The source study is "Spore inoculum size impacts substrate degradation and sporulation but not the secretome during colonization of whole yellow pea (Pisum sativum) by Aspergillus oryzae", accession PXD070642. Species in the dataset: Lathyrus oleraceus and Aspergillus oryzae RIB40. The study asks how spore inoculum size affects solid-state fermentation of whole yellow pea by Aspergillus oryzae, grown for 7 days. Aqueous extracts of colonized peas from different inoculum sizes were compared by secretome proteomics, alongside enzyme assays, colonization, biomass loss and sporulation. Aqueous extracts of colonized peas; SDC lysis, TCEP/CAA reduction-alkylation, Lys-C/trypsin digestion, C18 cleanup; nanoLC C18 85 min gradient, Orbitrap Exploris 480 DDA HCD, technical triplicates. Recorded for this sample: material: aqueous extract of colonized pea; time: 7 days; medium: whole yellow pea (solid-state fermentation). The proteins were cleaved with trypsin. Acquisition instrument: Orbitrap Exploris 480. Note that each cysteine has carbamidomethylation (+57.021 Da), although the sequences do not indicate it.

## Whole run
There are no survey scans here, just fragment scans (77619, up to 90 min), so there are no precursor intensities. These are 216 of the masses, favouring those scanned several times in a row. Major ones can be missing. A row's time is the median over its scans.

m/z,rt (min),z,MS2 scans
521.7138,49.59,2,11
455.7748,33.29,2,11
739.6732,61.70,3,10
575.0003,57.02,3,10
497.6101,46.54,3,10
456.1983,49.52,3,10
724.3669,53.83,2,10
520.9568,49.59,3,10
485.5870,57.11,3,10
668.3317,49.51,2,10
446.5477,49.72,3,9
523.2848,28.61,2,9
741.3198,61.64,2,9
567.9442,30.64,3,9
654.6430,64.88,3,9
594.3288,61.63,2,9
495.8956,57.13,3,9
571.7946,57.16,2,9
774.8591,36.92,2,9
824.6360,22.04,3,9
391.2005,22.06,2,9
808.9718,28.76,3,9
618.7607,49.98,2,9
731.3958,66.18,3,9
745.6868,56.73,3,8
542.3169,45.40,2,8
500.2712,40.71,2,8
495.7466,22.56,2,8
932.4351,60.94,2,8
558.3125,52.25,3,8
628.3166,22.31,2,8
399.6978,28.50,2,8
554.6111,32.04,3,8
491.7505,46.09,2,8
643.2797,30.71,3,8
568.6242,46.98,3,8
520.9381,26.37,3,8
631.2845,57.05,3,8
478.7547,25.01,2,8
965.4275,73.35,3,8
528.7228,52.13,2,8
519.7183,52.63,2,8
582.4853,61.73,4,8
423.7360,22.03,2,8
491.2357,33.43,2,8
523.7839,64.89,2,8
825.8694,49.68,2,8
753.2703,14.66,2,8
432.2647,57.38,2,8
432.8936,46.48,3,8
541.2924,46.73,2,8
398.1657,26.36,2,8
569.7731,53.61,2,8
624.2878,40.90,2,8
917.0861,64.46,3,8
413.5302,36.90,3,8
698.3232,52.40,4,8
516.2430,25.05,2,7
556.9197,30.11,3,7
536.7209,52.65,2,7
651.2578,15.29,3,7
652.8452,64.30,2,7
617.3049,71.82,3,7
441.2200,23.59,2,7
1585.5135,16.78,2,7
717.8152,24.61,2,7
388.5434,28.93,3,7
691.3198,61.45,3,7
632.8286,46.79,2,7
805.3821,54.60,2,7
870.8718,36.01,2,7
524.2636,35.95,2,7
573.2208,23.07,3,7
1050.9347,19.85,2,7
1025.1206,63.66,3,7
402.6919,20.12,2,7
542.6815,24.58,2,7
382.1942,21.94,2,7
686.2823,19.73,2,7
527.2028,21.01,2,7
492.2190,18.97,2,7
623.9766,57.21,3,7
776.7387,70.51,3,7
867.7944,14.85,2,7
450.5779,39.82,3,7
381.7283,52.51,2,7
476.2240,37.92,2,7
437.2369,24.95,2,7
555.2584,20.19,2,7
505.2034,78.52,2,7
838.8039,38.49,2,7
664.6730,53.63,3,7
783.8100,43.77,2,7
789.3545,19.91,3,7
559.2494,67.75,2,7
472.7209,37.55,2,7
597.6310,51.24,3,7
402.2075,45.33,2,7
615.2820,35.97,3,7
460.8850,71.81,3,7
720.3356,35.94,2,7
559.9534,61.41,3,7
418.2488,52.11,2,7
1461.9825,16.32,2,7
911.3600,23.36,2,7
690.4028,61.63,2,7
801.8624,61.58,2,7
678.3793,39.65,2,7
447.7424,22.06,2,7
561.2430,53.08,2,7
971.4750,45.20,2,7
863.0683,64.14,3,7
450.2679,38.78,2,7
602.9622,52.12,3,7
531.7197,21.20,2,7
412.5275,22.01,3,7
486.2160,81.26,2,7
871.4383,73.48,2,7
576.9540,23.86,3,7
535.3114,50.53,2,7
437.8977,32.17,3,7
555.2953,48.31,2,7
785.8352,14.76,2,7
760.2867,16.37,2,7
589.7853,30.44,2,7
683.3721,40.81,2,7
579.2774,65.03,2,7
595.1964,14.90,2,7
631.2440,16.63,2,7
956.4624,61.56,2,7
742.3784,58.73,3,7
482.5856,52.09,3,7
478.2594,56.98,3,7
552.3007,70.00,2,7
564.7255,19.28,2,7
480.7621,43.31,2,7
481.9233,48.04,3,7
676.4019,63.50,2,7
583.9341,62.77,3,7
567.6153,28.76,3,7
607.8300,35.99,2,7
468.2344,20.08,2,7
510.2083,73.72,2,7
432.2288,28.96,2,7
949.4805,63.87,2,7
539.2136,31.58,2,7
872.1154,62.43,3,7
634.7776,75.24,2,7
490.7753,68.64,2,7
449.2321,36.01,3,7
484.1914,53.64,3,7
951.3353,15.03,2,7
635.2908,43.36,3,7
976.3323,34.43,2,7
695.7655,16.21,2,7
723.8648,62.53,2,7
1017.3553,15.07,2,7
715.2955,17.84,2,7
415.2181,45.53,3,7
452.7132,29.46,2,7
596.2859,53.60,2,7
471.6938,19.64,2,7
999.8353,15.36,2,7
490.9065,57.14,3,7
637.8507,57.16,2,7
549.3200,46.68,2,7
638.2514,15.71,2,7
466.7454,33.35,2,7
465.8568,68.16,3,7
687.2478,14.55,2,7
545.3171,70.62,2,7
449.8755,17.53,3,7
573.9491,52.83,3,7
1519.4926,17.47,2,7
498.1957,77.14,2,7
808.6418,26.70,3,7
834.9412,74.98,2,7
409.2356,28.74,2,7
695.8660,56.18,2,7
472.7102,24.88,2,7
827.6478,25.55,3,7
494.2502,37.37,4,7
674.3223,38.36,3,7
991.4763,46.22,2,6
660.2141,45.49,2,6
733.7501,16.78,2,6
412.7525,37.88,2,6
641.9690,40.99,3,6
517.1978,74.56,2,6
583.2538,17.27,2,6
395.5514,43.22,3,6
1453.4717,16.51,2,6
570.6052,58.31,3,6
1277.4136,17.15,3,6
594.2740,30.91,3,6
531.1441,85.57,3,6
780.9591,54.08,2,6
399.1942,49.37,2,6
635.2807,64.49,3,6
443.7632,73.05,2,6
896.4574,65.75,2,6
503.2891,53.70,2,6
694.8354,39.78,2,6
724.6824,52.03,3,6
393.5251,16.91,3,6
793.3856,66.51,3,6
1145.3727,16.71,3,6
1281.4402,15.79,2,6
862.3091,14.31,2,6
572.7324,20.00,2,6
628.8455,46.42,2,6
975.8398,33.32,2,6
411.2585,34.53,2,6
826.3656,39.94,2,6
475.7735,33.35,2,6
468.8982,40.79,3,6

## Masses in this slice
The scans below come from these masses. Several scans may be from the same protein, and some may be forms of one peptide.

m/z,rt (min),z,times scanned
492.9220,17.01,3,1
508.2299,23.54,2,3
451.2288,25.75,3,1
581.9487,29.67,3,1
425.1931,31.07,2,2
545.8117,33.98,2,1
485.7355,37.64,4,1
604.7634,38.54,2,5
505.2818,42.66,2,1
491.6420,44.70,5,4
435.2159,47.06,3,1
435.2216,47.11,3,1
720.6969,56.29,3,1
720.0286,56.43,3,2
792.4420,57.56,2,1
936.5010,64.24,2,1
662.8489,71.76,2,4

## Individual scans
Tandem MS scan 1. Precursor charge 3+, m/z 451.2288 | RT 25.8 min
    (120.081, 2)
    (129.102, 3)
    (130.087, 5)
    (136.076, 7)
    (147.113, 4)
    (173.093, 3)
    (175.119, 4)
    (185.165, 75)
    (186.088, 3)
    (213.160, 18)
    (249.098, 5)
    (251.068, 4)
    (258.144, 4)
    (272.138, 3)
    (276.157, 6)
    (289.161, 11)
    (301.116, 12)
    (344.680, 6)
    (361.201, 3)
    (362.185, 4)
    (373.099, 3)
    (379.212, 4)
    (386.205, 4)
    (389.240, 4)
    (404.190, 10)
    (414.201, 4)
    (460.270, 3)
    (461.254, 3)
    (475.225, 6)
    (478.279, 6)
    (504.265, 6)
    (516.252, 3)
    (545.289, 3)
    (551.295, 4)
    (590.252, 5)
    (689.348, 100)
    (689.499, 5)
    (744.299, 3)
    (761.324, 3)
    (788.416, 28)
Suggested sequence: QHLVLGNDADNR
Est. probability: 99%
Other candidates: none found
Protein: Probable pectin lyase A (pelA, Q2TXM4)
Fragment ions: 289.161 -> y2 | 404.190 -> y3 | 475.225 -> y4 | 478.279 -> b4 | 590.252 -> y5 | 249.098 -> b2-NH3 | 362.185 -> b3-NH3 | 175.119 -> y1 | 379.212 -> b3 | 272.138 -> y2-NH3 | 460.270 -> b4-H2O | 461.254 -> b4-NH3 | 744.299 -> y7-NH3 | 361.201 -> b3-H2O | 761.324 -> y7
Looks chimeric with: LVGQDIEK [z=2] - 147.113 -> y1 | 213.160 -> b2 | 276.157 -> y2 | 389.240 -> y3 | 504.265 -> y4 | 689.348 -> y6 | 788.416 -> y7

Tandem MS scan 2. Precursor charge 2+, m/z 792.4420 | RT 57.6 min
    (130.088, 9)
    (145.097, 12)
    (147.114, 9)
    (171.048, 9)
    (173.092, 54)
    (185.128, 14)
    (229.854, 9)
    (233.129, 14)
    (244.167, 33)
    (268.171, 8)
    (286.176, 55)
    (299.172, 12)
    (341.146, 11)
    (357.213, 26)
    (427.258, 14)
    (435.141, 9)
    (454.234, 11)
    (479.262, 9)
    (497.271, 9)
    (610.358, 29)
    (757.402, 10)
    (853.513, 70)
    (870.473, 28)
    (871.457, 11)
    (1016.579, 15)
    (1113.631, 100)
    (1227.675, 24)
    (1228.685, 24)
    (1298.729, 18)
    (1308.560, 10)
Suggested sequence: TALANPYPATINIPK
Est. probability: 99%
Other candidates: none found
Protein: DNA, SC010 (AO090010000659, Q2TW88)
Fragment ions: 1113.631 -> y10 | 853.513 -> y8 | 286.176 -> b3 | 173.092 -> b2 | 244.167 -> y2 | 610.358 -> PATINI internal | 357.213 -> b4 | 1228.685 -> y11 isotope | 1227.675 -> y11 | 1016.579 -> y9 | 185.128 -> AL internal | 427.258 -> y8^2+ | 145.097 -> a2 | 299.172 -> LAN internal | 454.234 -> b5-NH3 | 497.271 -> PATIN internal | 130.088 -> y1-NH3 | 147.114 -> y1

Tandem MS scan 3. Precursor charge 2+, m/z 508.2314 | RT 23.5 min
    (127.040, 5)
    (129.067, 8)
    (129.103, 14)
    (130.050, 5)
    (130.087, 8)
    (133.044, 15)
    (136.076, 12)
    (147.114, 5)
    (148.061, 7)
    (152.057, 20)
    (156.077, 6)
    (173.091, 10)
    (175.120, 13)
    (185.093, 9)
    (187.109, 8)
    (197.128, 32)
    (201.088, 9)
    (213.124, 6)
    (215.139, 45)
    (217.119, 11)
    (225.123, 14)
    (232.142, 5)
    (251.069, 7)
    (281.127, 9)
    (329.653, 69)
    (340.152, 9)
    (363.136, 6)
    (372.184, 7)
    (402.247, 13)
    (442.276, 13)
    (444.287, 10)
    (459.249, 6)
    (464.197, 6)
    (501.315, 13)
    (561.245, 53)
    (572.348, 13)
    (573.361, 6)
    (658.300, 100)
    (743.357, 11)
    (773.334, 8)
Suggested sequence: EIDPPCER
Est. probability: 99%
Other candidates: none found
Protein: Eukaryotic translation initiation factor 2 subunit gamma (AO090023000817, Q2UGJ6)
Fragment ions: 658.300 -> y5 | 329.653 -> y5^2+ | 561.245 -> y4 | 215.139 -> a2 | 133.044 -> Imm-C(cam) | 225.123 -> b2-H2O | 175.120 -> y1 | 340.152 -> b3-H2O | 281.127 -> y4^2+ | 773.334 -> y6 | 464.197 -> y3

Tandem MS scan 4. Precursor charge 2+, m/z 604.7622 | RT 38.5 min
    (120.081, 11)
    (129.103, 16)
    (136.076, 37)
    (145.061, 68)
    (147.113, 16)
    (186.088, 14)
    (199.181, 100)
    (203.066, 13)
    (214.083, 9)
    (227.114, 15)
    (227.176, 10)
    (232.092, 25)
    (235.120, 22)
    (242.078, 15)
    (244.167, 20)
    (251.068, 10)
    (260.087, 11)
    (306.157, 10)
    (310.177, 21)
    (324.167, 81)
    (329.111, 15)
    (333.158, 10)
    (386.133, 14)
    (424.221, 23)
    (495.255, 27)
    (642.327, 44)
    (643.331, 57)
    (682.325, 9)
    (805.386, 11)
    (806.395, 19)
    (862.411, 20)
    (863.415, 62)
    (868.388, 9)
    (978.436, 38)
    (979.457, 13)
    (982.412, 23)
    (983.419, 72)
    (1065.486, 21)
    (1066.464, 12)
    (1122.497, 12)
Suggested sequence: SGSDGYFANYK
Est. probability: 99%
Other candidates: none found
Protein: alkaline phosphatase (AO090012000725, Q2UC62)
Fragment ions: 145.061 -> b2 | 642.327 -> y5 | 136.076 -> Imm-Y | 495.255 -> y4 | 232.092 -> b3 | 424.221 -> y3 | 310.177 -> y2 | 862.411 -> y7 | 129.103 -> y1-H2O | 147.113 -> y1 | 329.111 -> b4-H2O | 242.078 -> GSD-H2O internal | 386.133 -> b5-H2O | 260.087 -> GSD internal | 805.386 -> y6 | 120.081 -> Imm-F | 333.158 -> FAN internal | 214.083 -> b3-H2O

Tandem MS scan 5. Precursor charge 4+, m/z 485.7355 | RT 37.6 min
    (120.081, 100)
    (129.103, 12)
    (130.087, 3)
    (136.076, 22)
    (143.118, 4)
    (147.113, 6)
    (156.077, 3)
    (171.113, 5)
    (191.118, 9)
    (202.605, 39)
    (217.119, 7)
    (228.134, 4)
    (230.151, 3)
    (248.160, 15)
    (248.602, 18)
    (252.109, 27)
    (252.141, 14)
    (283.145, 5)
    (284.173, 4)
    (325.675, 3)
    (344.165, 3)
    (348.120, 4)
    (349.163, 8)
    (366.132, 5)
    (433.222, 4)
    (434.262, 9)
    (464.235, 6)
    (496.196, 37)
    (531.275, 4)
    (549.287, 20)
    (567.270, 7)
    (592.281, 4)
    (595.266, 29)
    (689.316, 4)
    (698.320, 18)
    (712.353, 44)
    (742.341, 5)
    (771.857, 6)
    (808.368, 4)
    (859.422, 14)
Suggested sequence: AGVVAFPDHQENYEVHK
Est. probability: 90%
Other candidates: none found
Protein: alkaline phosphatase (AO090012000725, Q2UC62)
Fragment ions: 120.081 -> Imm-F | 136.076 -> Imm-Y | 698.320 -> y11^2+ | 129.103 -> y1-H2O | 567.270 -> b11-H2O^2+ | 147.113 -> y1 | 771.857 -> y12^2+ | 592.281 -> y9^2+ | 689.316 -> y11-H2O^2+ | 228.134 -> b3 | 284.173 -> y2 | 130.087 -> y1-NH3

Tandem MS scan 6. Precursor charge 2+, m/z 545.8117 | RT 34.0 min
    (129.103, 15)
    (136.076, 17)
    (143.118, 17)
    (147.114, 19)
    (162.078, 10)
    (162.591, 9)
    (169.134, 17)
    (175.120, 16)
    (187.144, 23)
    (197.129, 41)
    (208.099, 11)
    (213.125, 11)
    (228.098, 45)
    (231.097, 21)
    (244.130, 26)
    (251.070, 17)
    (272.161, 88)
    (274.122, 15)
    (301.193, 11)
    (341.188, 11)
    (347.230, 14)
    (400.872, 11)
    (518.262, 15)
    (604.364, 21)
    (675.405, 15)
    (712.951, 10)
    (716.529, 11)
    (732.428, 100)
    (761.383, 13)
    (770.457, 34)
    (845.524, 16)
Suggested sequence: no peptide assigned

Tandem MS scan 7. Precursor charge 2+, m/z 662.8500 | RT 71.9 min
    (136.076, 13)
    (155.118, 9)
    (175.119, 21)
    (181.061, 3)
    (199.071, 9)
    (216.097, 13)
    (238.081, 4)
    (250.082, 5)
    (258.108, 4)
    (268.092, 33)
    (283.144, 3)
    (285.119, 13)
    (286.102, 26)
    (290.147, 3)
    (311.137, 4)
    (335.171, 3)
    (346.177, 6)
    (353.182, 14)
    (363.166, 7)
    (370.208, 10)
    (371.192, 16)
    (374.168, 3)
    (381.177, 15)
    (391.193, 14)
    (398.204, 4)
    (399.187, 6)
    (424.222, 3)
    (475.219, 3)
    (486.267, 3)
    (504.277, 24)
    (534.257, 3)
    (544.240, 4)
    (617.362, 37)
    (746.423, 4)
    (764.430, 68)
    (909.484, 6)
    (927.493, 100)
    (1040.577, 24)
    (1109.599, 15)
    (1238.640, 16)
Suggested sequence: SQFPTFNLKDK
Est. probability: 40%
Other candidates: none found
Protein: Chromo domain-containing protein (KIW84_073339, A0A9D4VQZ1, Pisum sativum), if the peptide is right
Fragment ions: 764.430 -> y6 | 617.362 -> y5 | 1109.599 -> y9 | 216.097 -> b2 | 199.071 -> b2-NH3 | 363.166 -> b3 | 346.177 -> FPT internal | 746.423 -> y6-H2O | 544.240 -> b5-NH3 | 335.171 -> a3

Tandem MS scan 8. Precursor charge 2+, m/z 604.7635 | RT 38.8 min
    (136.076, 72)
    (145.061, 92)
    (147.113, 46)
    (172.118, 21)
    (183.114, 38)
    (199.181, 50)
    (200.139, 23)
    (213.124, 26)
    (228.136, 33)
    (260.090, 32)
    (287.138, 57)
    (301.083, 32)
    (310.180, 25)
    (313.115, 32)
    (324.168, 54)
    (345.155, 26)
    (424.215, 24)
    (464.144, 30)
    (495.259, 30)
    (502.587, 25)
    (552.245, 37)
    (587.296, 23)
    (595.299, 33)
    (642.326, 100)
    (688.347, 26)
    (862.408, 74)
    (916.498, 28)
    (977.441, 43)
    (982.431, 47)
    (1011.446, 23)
The same precursor as scan 4 and at about the same time. Shared peaks include that scan's b2, y1, y2, y4, y5 and y7.
Suggested sequence: SGSDGYFANYK
Est. probability: 99%
Other candidates: none found
Protein: alkaline phosphatase (AO090012000725, Q2UC62)
Fragment ions: 642.326 -> y5 | 145.061 -> b2 | 862.408 -> y7 | 136.076 -> Imm-Y | 147.113 -> y1 | 977.441 -> y8 | 552.245 -> y10-H2O^2+ | 260.090 -> GSD internal | 495.259 -> y4 | 310.180 -> y2

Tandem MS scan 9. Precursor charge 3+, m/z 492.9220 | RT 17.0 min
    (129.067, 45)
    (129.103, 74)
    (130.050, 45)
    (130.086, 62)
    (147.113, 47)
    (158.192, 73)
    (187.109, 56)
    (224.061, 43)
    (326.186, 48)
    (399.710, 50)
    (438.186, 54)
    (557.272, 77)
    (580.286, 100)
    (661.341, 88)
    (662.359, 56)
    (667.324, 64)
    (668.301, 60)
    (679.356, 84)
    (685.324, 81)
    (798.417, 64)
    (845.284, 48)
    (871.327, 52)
Suggested sequence: AIHNGSVLQDGHTK
Est. probability: 90%
Other candidates: none found
Protein: DNA, SC010 (AO090010000659, Q2TW88)
Fragment ions: 580.286 -> b6 | 661.341 -> b7-H2O | 679.356 -> b7 | 685.324 -> y6 | 557.272 -> y5 | 129.103 -> y1-H2O | 667.324 -> y6-H2O | 798.417 -> y7 | 130.086 -> y1-NH3 | 668.301 -> y6-NH3 | 187.109 -> SV internal | 399.710 -> y7^2+ | 147.113 -> y1

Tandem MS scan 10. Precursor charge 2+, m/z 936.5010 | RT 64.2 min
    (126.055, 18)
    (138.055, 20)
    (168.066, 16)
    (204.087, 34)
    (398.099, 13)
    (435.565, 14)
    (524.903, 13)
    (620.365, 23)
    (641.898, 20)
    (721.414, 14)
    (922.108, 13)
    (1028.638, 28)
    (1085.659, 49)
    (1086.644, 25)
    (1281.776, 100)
Suggested sequence: GLDGSCPVGPVLVSSSVIK selected as M+1
Est. probability: 90%
Other candidates: none found
Protein: DNA, SC010 (AO090010000659, Q2TW88)
Fragment ions: 1281.776 -> y13 | 1085.659 -> y11 | 1028.638 -> y10 | 620.365 -> y6 | 721.414 -> y14^2+

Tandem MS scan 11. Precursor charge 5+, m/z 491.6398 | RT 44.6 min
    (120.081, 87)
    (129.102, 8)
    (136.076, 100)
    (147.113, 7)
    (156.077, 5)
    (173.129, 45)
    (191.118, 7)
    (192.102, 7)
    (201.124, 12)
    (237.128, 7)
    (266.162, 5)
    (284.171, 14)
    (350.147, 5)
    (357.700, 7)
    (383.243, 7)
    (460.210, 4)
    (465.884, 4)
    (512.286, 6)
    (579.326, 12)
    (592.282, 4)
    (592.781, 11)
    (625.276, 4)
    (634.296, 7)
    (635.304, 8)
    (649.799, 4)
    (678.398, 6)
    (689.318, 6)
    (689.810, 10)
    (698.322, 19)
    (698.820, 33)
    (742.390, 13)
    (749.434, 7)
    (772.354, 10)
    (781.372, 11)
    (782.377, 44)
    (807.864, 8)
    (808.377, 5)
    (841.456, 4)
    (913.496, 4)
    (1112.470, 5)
Relative to scan 5, this peptide measures about 514.25 Da heavier. Recurring here: scan 5's y1, y2, y9^2+ and y11^2+. Moved by the same mass: scan 5's b3 to 742.390 (b7 here).
Suggested sequence: YTLHAGVVAFPDHQENYEVHK
Est. probability: 90%
Other candidates: none found
Protein: alkaline phosphatase (AO090012000725, Q2UC62)
Fragment ions: 136.076 -> Imm-Y | 120.081 -> Imm-F | 698.322 -> y11^2+ | 284.171 -> y2 | 742.390 -> b7 | 689.810 -> y11-NH3^2+ | 772.354 -> y6-NH3 | 129.102 -> y1-H2O | 147.113 -> y1 | 383.243 -> y3 | 237.128 -> a2 | 512.286 -> y4 | 689.318 -> y11-H2O^2+ | 266.162 -> y2-H2O | 350.147 -> PDH internal | 465.884 -> y11^3+ | 592.282 -> y9^2+ | 841.456 -> b8 | 649.799 -> y10^2+

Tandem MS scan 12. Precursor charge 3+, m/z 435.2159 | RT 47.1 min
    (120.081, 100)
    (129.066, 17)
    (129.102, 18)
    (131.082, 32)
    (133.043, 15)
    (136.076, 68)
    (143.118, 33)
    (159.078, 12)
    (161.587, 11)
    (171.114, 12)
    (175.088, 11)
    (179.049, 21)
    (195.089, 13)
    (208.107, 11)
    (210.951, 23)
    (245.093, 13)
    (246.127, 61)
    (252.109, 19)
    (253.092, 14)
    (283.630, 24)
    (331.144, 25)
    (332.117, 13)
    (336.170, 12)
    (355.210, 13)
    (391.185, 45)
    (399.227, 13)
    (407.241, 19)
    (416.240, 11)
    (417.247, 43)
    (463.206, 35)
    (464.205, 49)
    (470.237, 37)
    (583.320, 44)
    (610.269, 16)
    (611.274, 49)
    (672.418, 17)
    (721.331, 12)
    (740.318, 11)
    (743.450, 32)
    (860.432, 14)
Suggested sequence: CLGLNYLDHAK
Est. probability: 90%
Other candidates: none found
Protein: DNA, SC010 (AO090010000659, Q2TW88)
Fragment ions: 136.076 -> Imm-Y | 246.127 -> a2 | 583.320 -> y5 | 470.237 -> y4 | 331.144 -> b3 | 129.102 -> y1-H2O | 133.043 -> a1 | 860.432 -> y7 | 355.210 -> y3 | 721.331 -> b6

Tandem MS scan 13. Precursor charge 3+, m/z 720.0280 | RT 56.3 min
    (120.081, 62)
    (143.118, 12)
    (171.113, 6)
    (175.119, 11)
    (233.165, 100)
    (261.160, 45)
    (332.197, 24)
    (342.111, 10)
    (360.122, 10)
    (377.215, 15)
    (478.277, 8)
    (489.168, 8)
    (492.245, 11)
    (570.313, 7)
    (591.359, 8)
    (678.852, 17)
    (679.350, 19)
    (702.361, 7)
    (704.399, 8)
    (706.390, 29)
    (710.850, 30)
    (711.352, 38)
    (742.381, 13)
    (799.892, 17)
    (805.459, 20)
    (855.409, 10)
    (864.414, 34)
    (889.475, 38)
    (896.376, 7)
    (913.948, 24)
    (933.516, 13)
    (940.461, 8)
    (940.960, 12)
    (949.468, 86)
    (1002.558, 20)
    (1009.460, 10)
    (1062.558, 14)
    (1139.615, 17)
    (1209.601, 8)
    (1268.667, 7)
Suggested sequence: FIAVEDSQEHLGQLVDTTR
Est. probability: 99%
Other candidates: none found
Protein: DNA, SC010 (AO090010000659, Q2TW88)
Fragment ions: 233.165 -> a2 | 949.468 -> y17^2+ | 120.081 -> Imm-F | 261.160 -> b2 | 889.475 -> y8 | 864.414 -> y15^2+ | 913.948 -> y16^2+ | 332.197 -> b3 | 1002.558 -> y9 | 1139.615 -> y10 | 799.892 -> y14^2+ | 377.215 -> y3 | 742.381 -> y13^2+ | 940.960 -> y17-NH3^2+ | 143.118 -> AV-CO internal | 175.119 -> y1 | 492.245 -> y4 | 855.409 -> y15-H2O^2+ | 940.461 -> y17-H2O^2+ | 704.399 -> y6 | 1268.667 -> y11 | 570.313 -> y10^2+ | 171.113 -> AV internal

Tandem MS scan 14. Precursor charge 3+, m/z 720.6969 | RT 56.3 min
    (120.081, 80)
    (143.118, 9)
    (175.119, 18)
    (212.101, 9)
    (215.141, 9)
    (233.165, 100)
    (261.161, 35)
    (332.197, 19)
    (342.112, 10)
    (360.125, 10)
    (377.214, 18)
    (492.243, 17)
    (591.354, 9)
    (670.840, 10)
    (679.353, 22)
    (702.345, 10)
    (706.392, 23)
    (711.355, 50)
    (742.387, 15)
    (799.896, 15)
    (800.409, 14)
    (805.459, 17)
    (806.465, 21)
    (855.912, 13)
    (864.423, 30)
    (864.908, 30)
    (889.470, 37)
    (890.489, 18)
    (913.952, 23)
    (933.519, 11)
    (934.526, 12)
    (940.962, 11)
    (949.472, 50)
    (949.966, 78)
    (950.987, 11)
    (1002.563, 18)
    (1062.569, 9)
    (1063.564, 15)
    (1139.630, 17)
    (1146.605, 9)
Suggested sequence: FIAVEDSQEHLGQLVDTTR selected as M+2
Est. probability: 99%
Other candidates: none found
Protein: DNA, SC010 (AO090010000659, Q2TW88)
Fragment ions: 233.165 -> a2 | 120.081 -> Imm-F | 949.966 -> y17^2+ isotope | 949.472 -> y17^2+ | 889.470 -> y8 | 261.161 -> b2 | 864.423 -> y15^2+ | 913.952 -> y16^2+ | 332.197 -> b3 | 175.119 -> y1 | 1002.563 -> y9 | 377.214 -> y3 | 492.243 -> y4 | 1139.630 -> y10 | 799.896 -> y14^2+ | 742.387 -> y13^2+ | 855.912 -> y15-NH3^2+ | 940.962 -> y17-NH3^2+

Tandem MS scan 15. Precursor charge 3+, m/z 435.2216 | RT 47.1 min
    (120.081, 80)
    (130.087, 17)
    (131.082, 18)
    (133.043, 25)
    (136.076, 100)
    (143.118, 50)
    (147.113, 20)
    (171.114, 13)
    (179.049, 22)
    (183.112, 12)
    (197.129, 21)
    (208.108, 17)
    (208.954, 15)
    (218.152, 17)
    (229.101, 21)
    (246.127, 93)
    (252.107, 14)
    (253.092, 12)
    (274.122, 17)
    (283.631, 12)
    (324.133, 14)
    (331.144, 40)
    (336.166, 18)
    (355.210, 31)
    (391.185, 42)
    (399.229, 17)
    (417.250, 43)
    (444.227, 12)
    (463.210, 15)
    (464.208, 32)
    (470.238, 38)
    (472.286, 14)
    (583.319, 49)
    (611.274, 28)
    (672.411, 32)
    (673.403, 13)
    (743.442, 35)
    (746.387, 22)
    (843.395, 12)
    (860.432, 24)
Same precursor as scan 12 and at about the same time. Shared peaks include that scan's b3, y3, y4, y5 and y7.
Suggested sequence: CLGLNYLDHAK
Est. probability: 99%
Other candidates: none found
Protein: DNA, SC010 (AO090010000659, Q2TW88)
Fragment ions: 136.076 -> Imm-Y | 246.127 -> a2 | 143.118 -> LG-CO internal | 583.319 -> y5 | 331.144 -> b3 | 470.238 -> y4 | 355.210 -> y3 | 133.043 -> a1 | 860.432 -> y7 | 746.387 -> y6 | 147.113 -> y1 | 130.087 -> y1-NH3 | 274.122 -> b2 | 218.152 -> y2 | 324.133 -> DHA internal | 171.114 -> LG internal | 843.395 -> y7-NH3 | 444.227 -> b4 | 253.092 -> DH internal

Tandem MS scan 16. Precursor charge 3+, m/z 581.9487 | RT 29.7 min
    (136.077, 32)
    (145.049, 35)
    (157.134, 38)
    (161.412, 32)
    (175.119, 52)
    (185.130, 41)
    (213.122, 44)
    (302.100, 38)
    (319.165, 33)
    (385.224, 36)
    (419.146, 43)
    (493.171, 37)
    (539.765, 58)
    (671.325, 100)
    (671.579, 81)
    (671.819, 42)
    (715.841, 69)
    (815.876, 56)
Suggested sequence: not identified

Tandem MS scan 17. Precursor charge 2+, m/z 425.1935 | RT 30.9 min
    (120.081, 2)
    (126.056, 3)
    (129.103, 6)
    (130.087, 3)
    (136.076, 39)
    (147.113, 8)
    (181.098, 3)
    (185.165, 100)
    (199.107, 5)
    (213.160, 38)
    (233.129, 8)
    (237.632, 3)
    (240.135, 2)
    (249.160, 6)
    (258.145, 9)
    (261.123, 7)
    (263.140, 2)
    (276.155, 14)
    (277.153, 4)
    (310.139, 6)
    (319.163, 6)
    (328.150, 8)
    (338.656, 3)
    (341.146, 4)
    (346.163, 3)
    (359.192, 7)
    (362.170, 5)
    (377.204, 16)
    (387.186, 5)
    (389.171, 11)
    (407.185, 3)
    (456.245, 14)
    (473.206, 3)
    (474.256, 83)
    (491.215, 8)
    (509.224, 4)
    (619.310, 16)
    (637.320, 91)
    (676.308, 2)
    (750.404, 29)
Suggested sequence: not identified

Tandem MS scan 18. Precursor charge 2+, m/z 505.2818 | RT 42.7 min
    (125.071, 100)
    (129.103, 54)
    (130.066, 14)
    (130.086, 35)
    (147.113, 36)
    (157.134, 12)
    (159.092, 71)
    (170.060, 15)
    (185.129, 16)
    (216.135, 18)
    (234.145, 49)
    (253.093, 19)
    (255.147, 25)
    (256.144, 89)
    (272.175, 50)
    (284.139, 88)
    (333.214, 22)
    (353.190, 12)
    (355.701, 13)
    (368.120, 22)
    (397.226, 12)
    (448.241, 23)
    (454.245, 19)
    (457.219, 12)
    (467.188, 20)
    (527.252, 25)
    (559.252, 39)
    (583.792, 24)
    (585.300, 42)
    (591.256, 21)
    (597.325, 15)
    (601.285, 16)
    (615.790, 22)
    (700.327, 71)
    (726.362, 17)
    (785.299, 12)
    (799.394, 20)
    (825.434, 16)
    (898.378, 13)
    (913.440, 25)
Suggested sequence: LAVEWVHR
Est. probability: 90%
Other candidates: none found
Protein: Carboxylic ester hydrolase (AO090003000849, Q2UKD8)
Fragment ions: 159.092 -> Imm-W | 726.362 -> y5 | 825.434 -> y6 | 185.129 -> b2 | 597.325 -> y4 | 157.134 -> a2

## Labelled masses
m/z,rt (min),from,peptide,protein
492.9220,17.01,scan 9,AIHNGSVLQDGHTK,"DNA, SC010 (Q2TW88)"
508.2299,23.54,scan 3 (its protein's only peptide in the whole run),EIDPPCER,Eukaryotic translation initiation factor 2 subunit gamma (Q2UGJ6) (rests on one peptide)
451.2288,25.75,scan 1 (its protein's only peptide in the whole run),QHLVLGNDADNR,pelA (rests on one peptide)
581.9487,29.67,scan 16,unknown,-
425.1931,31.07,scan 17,unknown,-
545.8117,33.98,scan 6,unknown,-
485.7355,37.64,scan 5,AGVVAFPDHQENYEVHK,alkaline phosphatase (Q2UC62)
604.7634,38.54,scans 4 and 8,SGSDGYFANYK,alkaline phosphatase (Q2UC62)
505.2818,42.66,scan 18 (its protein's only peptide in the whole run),LAVEWVHR,Carboxylic ester hydrolase (Q2UKD8) (rests on one peptide)
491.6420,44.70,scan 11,YTLHAGVVAFPDHQENYEVHK,alkaline phosphatase (Q2UC62)
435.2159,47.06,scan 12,CLGLNYLDHAK,"DNA, SC010 (Q2TW88)"
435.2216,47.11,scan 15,CLGLNYLDHAK,"DNA, SC010 (Q2TW88)"
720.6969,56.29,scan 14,FIAVEDSQEHLGQLVDTTR selected as M+2,"DNA, SC010 (Q2TW88)"
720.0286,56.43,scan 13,FIAVEDSQEHLGQLVDTTR,"DNA, SC010 (Q2TW88)"
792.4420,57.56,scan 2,TALANPYPATINIPK,"DNA, SC010 (Q2TW88)"
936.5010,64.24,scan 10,GLDGSCPVGPVLVSSSVIK selected as M+1,"DNA, SC010 (Q2TW88)"
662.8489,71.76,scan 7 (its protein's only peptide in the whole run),SQFPTFNLKDK (only a guess),"Chromo domain-containing protein (A0A9D4VQZ1), if the peptide is right (rests on one peptide)"

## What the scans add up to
- Scans 2, 9, 10, 12, 13, 14 and 15: 5 peptides of DNA, SC010 (AO090010000659, Q2TW88). These scans cover residues 9-27, 77-87, 105-119, 178-196 and 205-218 of its 284 residues.
- Scans 4, 5, 8 and 11: 3 peptides of alkaline phosphatase (AO090012000725, Q2UC62). These scans cover residues 548-568 and 579-589 of its 652 residues.